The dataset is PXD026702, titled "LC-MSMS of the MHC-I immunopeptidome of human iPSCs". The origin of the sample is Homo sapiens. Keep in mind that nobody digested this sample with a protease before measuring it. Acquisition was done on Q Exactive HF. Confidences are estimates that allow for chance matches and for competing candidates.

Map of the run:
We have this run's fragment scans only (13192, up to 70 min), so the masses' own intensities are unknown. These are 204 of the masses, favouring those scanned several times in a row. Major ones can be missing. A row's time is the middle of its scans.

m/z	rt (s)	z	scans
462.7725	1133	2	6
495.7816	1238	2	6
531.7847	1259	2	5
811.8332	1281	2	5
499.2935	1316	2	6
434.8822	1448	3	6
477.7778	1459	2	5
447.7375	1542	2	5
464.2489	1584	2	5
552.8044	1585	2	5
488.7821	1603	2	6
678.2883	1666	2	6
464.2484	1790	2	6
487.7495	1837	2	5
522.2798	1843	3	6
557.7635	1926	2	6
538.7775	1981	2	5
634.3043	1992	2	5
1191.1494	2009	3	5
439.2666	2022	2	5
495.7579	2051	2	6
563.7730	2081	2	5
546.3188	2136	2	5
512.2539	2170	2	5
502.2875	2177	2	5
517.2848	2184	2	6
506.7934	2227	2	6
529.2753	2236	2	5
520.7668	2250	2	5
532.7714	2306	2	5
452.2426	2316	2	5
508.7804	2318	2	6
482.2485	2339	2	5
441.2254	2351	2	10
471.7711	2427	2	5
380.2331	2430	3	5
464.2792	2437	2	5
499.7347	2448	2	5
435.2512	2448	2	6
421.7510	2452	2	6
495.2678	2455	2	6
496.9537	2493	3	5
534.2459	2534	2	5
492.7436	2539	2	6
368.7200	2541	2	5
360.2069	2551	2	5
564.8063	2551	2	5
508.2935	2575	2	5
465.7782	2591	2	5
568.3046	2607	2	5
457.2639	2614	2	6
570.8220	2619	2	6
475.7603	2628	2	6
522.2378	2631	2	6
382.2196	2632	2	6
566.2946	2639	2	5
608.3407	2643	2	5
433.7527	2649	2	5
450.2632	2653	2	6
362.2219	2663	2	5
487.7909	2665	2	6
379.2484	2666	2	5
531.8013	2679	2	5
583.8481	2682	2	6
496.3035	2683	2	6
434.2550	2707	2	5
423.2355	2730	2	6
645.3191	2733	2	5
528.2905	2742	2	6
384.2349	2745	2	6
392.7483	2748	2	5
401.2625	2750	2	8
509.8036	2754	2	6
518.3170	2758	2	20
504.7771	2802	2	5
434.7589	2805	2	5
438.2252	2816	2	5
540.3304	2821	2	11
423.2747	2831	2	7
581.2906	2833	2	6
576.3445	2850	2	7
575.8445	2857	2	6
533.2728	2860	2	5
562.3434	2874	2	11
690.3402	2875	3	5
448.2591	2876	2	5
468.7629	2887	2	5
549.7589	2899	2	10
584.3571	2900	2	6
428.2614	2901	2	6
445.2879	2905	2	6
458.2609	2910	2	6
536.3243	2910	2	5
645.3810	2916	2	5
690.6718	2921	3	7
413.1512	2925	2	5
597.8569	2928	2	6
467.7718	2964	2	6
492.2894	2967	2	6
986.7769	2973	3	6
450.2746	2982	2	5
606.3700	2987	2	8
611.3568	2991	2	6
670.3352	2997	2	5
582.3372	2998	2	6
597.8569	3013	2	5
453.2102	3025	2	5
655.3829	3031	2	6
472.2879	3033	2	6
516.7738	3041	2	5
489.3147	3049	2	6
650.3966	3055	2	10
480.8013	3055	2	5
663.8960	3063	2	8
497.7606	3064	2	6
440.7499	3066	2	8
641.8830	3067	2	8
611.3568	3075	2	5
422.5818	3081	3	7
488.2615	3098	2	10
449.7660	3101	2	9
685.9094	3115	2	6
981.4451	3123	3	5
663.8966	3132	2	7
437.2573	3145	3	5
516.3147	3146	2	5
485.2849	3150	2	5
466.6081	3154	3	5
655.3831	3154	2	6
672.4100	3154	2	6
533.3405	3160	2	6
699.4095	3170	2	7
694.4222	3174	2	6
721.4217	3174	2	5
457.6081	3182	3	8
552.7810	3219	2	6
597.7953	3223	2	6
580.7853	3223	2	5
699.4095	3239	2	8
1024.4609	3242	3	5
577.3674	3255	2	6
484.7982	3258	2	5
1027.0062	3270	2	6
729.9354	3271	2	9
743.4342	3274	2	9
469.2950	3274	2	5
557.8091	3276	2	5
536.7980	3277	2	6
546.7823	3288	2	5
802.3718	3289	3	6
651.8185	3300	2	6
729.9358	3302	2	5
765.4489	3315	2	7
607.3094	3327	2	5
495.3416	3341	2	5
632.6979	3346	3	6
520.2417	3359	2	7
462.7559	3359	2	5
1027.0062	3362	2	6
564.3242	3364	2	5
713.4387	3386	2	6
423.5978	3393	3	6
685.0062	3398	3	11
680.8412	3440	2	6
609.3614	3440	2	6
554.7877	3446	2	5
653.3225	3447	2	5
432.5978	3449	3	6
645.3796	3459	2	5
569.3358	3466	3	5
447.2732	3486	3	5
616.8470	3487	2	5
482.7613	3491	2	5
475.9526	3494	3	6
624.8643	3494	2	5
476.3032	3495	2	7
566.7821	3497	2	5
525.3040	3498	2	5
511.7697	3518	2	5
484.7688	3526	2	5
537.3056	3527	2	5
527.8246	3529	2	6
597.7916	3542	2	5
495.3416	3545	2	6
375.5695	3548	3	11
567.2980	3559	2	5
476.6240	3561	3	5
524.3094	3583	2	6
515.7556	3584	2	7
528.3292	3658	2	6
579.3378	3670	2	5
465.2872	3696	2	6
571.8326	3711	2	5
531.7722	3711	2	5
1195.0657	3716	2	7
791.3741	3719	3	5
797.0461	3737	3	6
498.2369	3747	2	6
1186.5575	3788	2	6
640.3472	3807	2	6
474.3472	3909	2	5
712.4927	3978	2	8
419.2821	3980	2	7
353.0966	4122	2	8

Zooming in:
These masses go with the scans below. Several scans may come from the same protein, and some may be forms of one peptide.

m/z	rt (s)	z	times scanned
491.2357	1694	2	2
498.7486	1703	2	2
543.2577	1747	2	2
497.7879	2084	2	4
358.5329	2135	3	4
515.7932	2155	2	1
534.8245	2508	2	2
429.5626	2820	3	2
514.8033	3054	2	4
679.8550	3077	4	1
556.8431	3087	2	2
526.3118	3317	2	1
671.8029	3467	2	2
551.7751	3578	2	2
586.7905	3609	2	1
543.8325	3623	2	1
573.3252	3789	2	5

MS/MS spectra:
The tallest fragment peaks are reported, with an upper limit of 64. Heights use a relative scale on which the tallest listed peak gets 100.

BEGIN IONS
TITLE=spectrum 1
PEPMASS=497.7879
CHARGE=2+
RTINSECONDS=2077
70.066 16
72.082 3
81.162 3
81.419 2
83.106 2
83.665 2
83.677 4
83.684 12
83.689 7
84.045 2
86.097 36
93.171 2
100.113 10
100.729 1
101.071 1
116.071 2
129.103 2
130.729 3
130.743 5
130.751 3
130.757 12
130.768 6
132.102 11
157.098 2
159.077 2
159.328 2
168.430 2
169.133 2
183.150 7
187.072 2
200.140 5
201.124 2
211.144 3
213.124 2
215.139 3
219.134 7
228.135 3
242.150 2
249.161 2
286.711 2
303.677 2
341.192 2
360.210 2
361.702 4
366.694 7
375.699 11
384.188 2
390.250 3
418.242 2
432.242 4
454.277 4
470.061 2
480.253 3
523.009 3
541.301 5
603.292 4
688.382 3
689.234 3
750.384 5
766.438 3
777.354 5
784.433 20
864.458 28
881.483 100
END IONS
Putative peptide: LPSRPPSQL
Match probability: 65%
Competing matches: LPRSAPPGSL, 5%; another sequence or form, 30%
Fragment matches (top candidate): y1 132.102, y5 541.301, y7 784.433, y8 881.483, b2 211.144, b4 454.277, b8^2 432.242, y2-18 242.150, y8-17 864.458, a2 183.150, int PSR 341.192, imm(P) 70.066, imm(Q-17) 84.045, imm(L/I) 86.097, imm(Q) 101.071

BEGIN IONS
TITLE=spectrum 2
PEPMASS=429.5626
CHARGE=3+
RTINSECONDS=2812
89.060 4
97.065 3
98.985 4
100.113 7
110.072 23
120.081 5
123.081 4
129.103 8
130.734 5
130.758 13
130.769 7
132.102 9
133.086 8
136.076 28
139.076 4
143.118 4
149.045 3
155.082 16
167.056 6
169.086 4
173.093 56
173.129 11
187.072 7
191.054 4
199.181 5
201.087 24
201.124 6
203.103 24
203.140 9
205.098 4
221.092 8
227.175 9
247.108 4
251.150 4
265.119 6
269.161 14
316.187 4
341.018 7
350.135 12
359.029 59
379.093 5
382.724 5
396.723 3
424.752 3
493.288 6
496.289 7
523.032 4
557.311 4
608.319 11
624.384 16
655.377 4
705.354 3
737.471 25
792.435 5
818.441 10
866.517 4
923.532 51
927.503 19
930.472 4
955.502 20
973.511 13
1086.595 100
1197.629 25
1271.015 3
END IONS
Putative peptide: AEYGEIKNIHL
Match probability: 99%
Competing matches: none found
Fragment matches: y1 132.102, y2 269.161, y4 496.289, y5 624.384, y6 737.471, y7 866.517, y8 923.532, y9 1086.595, y10^2 608.319, b2 201.087, y2-18 251.150, y7-18^2 424.752, y10-18 1197.629, a2 173.093, int GE 187.072, int YG 221.092, int EYG 350.135, int KNIH 493.288, imm(H) 110.072, imm(Y) 136.076

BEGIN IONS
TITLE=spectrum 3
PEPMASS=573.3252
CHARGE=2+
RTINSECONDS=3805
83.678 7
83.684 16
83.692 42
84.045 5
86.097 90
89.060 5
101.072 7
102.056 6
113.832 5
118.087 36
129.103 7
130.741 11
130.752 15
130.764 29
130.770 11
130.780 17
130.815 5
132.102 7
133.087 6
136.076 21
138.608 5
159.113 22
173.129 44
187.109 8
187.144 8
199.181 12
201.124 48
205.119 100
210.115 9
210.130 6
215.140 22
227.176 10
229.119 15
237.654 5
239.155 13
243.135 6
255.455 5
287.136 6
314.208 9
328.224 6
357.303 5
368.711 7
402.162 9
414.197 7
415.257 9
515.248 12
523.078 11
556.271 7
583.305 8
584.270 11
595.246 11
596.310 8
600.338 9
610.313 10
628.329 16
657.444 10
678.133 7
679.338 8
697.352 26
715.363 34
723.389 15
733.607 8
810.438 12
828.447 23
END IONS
Putative peptide: SLITGQDLLSV
Match probability: 99%
Competing matches: none found
Fragment matches: y1 118.087, y2 205.119, b2 201.124, b3 314.208, b4 415.257, b6 600.338, b7 715.363, b8 828.447, y2-18 187.109, b6-17 583.305, b7-18 697.352, b8-18 810.438, a2 173.129, int IT-28 187.144, int LI-28 199.181, int IT 215.140, int LI 227.176, int DL 229.119, int TGQ 287.136, int LIT 328.224, int TGQD 402.162, int GQDL 414.197, imm(Q-17) 84.045, imm(L/I) 86.097, imm(Q) 101.072

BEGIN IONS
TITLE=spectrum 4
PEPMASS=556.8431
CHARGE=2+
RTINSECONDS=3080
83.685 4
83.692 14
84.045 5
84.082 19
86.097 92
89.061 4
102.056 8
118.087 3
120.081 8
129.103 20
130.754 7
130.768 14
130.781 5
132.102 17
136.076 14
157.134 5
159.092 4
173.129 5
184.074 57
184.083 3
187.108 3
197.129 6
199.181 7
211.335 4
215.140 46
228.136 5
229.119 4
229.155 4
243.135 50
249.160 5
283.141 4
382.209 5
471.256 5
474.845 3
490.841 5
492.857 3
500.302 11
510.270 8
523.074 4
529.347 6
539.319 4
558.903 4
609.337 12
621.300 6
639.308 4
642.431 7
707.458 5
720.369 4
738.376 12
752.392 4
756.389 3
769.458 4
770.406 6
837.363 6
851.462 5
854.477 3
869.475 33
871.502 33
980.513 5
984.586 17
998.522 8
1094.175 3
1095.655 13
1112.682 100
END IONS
Putative peptide: KLNDLIQRL
Match probability: 99%
Competing matches: none found
Fragment matches: y1 132.102, y4 529.347, y5 642.431, y7 871.502, y8 984.586, b4 471.256, y7-17 854.477, precursor 1112.682, imm(Q-17) 84.045, imm(K-17) 84.082, imm(L/I) 86.097

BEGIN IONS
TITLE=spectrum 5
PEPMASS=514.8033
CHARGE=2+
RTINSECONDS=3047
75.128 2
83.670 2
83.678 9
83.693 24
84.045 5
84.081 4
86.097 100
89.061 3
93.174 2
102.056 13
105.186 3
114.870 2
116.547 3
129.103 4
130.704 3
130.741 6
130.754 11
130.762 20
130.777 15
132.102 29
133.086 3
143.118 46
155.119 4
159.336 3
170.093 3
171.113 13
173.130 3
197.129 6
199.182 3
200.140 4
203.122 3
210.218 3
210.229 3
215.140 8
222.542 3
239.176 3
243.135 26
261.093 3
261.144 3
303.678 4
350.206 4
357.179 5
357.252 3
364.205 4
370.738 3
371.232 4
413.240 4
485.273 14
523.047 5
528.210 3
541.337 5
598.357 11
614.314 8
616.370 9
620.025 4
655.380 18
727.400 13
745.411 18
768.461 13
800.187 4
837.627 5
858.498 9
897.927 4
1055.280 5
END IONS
Putative peptide: GLIEKNIEL
Match probability: 99%
Competing matches: none found
Fragment matches: y1 132.102, y2 261.144, y5 616.370, y6 745.411, y7 858.498, b2 171.113, b4 413.240, b5 541.337, b6 655.380, b7 768.461, y2-18 243.135, y5-18 598.357, y6-18 727.400, y6-18^2 364.205, a2 143.118, int NIE 357.179, int IEK 371.232, int IEKN 485.273, imm(E-18) 84.045, imm(K-17) 84.081, imm(L/I) 86.097, imm(E) 102.056

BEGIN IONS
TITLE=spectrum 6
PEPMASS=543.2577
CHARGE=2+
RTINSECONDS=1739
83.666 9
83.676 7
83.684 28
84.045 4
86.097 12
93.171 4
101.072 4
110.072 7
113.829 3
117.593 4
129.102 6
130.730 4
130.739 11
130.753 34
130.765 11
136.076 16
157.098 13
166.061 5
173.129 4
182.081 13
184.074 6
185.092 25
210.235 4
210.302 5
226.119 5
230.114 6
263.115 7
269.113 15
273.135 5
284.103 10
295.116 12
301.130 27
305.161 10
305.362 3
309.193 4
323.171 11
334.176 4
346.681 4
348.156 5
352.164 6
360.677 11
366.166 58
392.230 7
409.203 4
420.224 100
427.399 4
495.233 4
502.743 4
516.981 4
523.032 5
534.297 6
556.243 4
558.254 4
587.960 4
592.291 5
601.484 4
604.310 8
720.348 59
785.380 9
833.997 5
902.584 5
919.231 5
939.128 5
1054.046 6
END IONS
Putative peptide: YHPPPQPSY
Match probability: 99%
Competing matches: none found
Fragment matches: y1 182.081, y2 269.113, y3 366.166, y7 785.380, b2 301.130, b4 495.233, b5 592.291, b6 720.348, b6^2 360.677, b7^2 409.203, y3-18 348.156, b6-17^2 352.164, a2 273.135, int PPQ 323.171, int PPPQ 420.224, int PPPQPS 604.310, imm(Q-17) 84.045, imm(Q) 101.072, imm(H) 110.072, imm(Y) 136.076

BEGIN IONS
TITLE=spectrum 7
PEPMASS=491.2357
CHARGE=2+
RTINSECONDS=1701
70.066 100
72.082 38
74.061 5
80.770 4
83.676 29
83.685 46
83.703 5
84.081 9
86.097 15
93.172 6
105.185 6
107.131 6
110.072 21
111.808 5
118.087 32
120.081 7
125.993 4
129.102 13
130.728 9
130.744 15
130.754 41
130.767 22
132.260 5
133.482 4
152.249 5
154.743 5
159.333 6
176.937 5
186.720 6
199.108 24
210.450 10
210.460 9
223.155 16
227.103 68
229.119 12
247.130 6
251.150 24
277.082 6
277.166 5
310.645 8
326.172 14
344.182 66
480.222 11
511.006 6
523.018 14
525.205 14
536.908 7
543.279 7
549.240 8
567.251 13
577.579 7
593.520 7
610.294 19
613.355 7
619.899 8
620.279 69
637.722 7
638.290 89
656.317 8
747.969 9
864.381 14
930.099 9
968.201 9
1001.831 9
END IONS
Putative peptide: HINDSAPEV
Match probability: 99%
Competing matches: none found
Fragment matches: y1 118.087, y2 247.130, y3 344.182, b2 251.150, b4 480.222, b5 567.251, b6 638.290, b8 864.381, y2-18 229.119, y3-18 326.172, b5-18 549.240, b6-18 620.279, b6-18^2 310.645, a2 223.155, a6 610.294, int PE-28 199.108, int PE 227.103, imm(P) 70.066, imm(V) 72.082, imm(L/I) 86.097, imm(H) 110.072

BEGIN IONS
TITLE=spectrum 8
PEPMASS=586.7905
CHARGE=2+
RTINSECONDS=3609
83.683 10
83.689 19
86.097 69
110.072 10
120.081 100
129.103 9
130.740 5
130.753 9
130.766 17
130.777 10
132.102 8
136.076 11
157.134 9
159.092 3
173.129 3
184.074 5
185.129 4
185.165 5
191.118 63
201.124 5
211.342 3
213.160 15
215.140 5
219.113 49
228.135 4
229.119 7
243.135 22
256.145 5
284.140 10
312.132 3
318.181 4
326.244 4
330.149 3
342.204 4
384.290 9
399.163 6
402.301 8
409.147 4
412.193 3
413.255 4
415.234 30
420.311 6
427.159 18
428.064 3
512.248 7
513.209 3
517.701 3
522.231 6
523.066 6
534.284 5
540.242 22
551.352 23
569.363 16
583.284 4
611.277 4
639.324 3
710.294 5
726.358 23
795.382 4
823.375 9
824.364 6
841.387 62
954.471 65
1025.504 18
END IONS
Putative peptide: FAIDSSHPWL
Match probability: 99%
Competing matches: none found
Fragment matches: y1 132.102, y2 318.181, y3 415.234, y5 639.324, y6 726.358, y7 841.387, y8 954.471, y9 1025.504, b2 219.113, y4-18 534.284, y7-18 823.375, y7-18^2 412.193, a2 191.118, int AI-28 157.134, int AI 185.129, int ID-28 201.124, int ID 229.119, int PW-28 256.145, int PW 284.140, int SSH 312.132, int DSSH 427.159, imm(L/I) 86.097, imm(H) 110.072, imm(F) 120.081, imm(W) 159.092

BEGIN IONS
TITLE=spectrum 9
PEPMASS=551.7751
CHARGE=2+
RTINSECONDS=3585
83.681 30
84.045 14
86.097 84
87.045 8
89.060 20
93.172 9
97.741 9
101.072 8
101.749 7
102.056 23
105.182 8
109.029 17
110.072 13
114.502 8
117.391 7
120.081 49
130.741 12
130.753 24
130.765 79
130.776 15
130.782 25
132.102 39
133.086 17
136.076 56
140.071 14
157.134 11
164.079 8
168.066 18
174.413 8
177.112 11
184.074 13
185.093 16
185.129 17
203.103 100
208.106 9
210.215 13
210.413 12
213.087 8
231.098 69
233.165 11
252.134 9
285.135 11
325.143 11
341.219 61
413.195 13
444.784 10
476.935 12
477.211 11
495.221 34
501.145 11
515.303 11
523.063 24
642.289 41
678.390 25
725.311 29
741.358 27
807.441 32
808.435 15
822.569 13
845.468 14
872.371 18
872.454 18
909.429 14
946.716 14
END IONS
Putative peptide: TEEDLHFVL
Match probability: 98%
Competing matches: none found
Fragment matches: y1 132.102, y4 515.303, y7 872.454, b2 231.098, b6 725.311, b2-18 213.087, a2 203.103, int EDLH 495.221, imm(E-18) 84.045, imm(L/I) 86.097, imm(E) 102.056, imm(H) 110.072, imm(F) 120.081

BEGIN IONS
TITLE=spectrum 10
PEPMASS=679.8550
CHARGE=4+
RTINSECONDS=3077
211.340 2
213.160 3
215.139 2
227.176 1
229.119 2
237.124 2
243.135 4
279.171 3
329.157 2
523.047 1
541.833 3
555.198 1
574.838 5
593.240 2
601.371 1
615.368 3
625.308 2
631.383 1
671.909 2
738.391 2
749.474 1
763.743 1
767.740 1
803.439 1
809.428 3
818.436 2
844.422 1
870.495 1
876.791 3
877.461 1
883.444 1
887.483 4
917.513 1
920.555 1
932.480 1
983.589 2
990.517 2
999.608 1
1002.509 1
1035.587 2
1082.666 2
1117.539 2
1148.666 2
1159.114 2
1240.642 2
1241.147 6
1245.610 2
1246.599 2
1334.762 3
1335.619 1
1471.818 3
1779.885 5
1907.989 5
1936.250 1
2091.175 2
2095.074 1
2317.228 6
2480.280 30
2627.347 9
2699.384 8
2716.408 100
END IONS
Putative peptide: GRDPQALAKAVQVHQDTLRTMYFA
Match probability: 99%
Competing matches: none found
Fragment matches: y2 237.124, y8 1002.509, y9 1117.539, y10 1245.610, y15 1779.885, y16 1907.989, b3 329.157, b6 625.308, b7 738.391, b8 809.428, b13 1334.762, b14 1471.818, b21 2317.228, b21^2 1159.114, b22 2480.280, b22^2 1240.642, b23 2627.347, y7-18 883.444, precursor 2716.408, b22^2 isotope 1241.147

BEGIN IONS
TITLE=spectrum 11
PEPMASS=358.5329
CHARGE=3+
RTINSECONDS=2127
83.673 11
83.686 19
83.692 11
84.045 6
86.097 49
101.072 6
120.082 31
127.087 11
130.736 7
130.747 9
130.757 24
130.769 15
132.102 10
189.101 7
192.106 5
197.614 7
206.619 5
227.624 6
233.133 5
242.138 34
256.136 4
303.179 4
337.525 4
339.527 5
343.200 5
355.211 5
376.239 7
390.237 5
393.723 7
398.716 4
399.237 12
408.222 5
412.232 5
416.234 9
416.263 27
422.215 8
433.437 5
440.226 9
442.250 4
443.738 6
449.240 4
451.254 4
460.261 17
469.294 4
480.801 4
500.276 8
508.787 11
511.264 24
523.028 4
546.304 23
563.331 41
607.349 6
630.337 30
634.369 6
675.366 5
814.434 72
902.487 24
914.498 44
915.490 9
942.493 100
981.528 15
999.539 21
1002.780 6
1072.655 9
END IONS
Putative peptide: GPREAFRQL
Match probability: 99%
Competing matches: none found
Fragment matches: y1 132.102, y3 416.263, y4 563.331, y5 634.369, y7^2 460.261, y8^2 508.787, y8^3 339.527, b4 440.226, b5 511.264, b5^2 256.136, b7 814.434, b8 942.493, y3-17 399.237, y4-17 546.304, y7-17 902.487, y7-18^2 451.254, y8-17 999.539, y8-17^2 500.276, b4-18 422.215, b7-18^2 398.716, a2 127.087, a4 412.232, a8 914.498, imm(E-18) 84.045, imm(L/I) 86.097, imm(Q) 101.072, imm(F) 120.082

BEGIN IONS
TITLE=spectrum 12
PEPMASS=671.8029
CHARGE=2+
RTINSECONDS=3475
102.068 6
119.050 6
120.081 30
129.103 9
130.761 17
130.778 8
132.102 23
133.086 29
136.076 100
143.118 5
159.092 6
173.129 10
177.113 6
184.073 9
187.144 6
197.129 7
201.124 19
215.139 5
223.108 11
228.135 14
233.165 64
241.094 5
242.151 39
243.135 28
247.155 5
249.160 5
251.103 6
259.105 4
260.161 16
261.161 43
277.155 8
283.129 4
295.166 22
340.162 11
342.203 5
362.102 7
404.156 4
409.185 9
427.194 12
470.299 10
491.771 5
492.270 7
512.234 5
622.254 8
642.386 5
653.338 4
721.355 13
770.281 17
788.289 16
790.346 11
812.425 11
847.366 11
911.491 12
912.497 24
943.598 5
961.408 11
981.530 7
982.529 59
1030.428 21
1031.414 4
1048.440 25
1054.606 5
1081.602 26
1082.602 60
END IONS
Putative peptide: FIMDDPAGNSYL
Match probability: 99%
Competing matches: none found
Fragment matches: y1 132.102, y2 295.166, y7 721.355, b2 261.161, b5 622.254, b7 790.346, b8 847.366, b9 961.408, b10 1048.440, y2-18 277.155, b10-18 1030.428, b10-17 1031.414, a2 233.165, int GNS-18 241.094, int GNS 259.105, int PAGN 340.162, int MDD 362.102, int PAGNS 427.194, imm(F) 120.081, imm(Y) 136.076

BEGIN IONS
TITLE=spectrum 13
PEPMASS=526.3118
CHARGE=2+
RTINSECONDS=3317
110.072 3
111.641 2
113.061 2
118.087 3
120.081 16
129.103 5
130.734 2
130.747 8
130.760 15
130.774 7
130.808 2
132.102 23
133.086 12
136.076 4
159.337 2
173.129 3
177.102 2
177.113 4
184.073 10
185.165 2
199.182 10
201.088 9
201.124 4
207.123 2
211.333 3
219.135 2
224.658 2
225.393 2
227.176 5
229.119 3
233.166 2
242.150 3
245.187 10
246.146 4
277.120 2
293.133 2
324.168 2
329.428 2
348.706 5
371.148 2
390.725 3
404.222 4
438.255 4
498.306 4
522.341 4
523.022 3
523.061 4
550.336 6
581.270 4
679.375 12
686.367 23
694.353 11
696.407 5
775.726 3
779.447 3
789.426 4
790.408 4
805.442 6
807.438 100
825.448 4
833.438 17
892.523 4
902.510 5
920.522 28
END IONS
Putative peptide: LLSHVEQLL
Match probability: 98%
Competing matches: none found
Fragment matches: y1 132.102, y2 245.187, y7 825.448, b2 227.176, b5 550.336, b6 679.375, b7 807.438, b7^2 404.222, b8 920.522, b7-18 789.426, b7-17 790.408, b8-18 902.510, a2 199.182, a5 522.341, a7 779.447, a8 892.523, int LS-28 173.129, int LS 201.124, int VE 229.119, int QL 242.150, int SHV 324.168, imm(H) 110.072

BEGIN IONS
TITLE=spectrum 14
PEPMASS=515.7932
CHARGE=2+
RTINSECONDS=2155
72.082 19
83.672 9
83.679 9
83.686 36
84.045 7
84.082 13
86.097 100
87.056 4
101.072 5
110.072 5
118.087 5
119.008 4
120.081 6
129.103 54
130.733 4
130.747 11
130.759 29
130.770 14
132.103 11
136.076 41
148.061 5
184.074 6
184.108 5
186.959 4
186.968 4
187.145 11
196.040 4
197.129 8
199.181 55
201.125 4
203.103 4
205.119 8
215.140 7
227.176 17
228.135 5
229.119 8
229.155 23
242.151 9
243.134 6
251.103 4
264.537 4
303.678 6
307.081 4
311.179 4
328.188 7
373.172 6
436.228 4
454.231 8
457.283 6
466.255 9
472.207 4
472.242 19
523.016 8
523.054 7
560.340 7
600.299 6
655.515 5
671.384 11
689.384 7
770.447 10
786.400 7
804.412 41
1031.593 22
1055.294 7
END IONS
Putative peptide: LLDEKVQSV
Match probability: 99%
Competing matches: none found
Fragment matches: y1 118.087, y2 205.119, y5 560.340, y6 689.384, y7 804.412, b2 227.176, y7-18 786.400, a2 199.181, int DEK 373.172, int DEKV 472.242, imm(V) 72.082, imm(E-18) 84.045, imm(K-17) 84.082, imm(L/I) 86.097, imm(Q) 101.072

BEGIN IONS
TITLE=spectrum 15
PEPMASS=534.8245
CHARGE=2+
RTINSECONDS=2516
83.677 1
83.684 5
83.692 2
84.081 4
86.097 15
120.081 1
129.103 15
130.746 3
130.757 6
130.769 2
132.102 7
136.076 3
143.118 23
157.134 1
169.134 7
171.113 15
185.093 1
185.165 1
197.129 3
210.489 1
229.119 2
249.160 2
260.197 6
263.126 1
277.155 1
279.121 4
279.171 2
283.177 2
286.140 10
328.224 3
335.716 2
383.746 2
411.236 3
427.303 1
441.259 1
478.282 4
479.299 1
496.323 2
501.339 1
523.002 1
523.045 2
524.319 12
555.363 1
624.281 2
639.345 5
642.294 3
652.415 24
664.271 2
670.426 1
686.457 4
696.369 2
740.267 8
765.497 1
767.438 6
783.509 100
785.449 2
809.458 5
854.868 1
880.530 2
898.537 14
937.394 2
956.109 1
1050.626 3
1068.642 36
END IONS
Putative peptide: GLDPGKQIKL
Match probability: 99%
Competing matches: none found
Fragment matches: y1 132.102, y2 260.197, y4 501.339, y6 686.457, y7 783.509, y8 898.537, b2 171.113, b3 286.140, b7 696.369, b8 809.458, y7-17^2 383.746, y8-18 880.530, y8-17^2 441.259, a2 143.118, precursor 1068.642, int LD 229.119, int PGK 283.177, int PGKQ 411.236, int PGKQI 524.319, int PGKQIK 652.415, imm(K-17) 84.081, imm(L/I) 86.097

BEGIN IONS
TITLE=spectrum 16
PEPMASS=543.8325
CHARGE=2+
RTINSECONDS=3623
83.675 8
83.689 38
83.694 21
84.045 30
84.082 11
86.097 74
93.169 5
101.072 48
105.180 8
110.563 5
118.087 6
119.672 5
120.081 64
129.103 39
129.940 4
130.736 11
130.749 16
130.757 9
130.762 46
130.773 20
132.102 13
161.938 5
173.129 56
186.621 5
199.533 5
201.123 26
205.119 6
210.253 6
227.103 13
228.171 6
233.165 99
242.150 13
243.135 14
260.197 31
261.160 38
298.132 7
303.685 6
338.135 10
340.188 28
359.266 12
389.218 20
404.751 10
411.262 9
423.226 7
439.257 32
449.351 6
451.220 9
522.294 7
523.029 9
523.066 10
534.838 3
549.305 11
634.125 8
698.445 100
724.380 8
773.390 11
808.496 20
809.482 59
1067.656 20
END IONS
Putative peptide: FLQPELVKL
Match probability: 90%
Competing matches: none found
Fragment matches: y1 132.102, y2 260.197, y3 359.266, y6 698.445, b2 261.160, b3 389.218, y7-18 808.496, y7-17 809.482, y7-18^2 404.751, a2 233.165, int PE 227.103, int VK 228.171, int LQ 242.150, int EL 243.135, int PEL 340.188, int PELV 439.257, imm(E-18) 84.045, imm(K-17) 84.082, imm(L/I) 86.097, imm(Q) 101.072, imm(F) 120.081

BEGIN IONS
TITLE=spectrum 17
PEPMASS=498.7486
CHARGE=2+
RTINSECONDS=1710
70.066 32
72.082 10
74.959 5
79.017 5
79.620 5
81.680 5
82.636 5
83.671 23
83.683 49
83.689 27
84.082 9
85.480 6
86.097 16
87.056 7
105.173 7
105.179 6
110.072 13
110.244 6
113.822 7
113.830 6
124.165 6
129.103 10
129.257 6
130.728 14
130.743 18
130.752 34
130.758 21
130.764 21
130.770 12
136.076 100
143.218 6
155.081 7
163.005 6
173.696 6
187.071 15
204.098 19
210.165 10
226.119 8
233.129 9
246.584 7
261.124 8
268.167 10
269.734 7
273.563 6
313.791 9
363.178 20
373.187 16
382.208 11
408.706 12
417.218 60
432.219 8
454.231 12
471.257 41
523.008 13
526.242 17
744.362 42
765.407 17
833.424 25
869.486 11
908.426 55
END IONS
Putative peptide: YPQHPGLNA
Match probability: 95%
Competing matches: none found
Fragment matches: y2 204.098, y5 471.257, y8 833.424, y8^2 417.218, b2 261.124, b4 526.242, y2-17 187.071, y8-17^2 408.706, a2 233.129, int PGL 268.167, int PQH 363.178, int PGLN 382.208, imm(P) 70.066, imm(L/I) 86.097, imm(N) 87.056, imm(H) 110.072, imm(Y) 136.076

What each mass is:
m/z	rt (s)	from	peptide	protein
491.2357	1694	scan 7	HINDSAPEV	CKAP5
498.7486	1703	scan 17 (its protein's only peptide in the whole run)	YPQHPGLNA	SOX2 (rests on one peptide)
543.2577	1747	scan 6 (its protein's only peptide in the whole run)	YHPPPQPSY	CECR2 (rests on one peptide)
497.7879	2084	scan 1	LPSRPPSQL (uncertain)	-
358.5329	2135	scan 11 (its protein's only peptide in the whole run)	GPREAFRQL	SCAND1 (rests on one peptide)
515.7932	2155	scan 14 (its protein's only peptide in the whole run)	LLDEKVQSV	TSHZ3 (rests on one peptide)
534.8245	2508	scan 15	GLDPGKQIKL	MSH2
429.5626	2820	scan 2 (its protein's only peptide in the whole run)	AEYGEIKNIHL	RBM8A (rests on one peptide)
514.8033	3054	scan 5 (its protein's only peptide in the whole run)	GLIEKNIEL	DNMT1 (rests on one peptide)
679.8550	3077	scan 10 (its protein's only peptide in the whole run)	GRDPQALAKAVQVHQDTLRTMYFA	AGO1 (rests on one peptide)
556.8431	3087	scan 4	KLNDLIQRL	COPA
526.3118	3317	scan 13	LLSHVEQLL	MAD2L2
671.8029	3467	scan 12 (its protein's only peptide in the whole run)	FIMDDPAGNSYL	ZPR1 (rests on one peptide)
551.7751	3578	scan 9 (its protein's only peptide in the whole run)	TEEDLHFVL	PRDM14 (rests on one peptide)
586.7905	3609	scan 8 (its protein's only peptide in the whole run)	FAIDSSHPWL	NAA15 (rests on one peptide)
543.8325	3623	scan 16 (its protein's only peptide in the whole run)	FLQPELVKL	PSME4 (rests on one peptide)
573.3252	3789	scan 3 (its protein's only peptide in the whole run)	SLITGQDLLSV	SIX4 (rests on one peptide)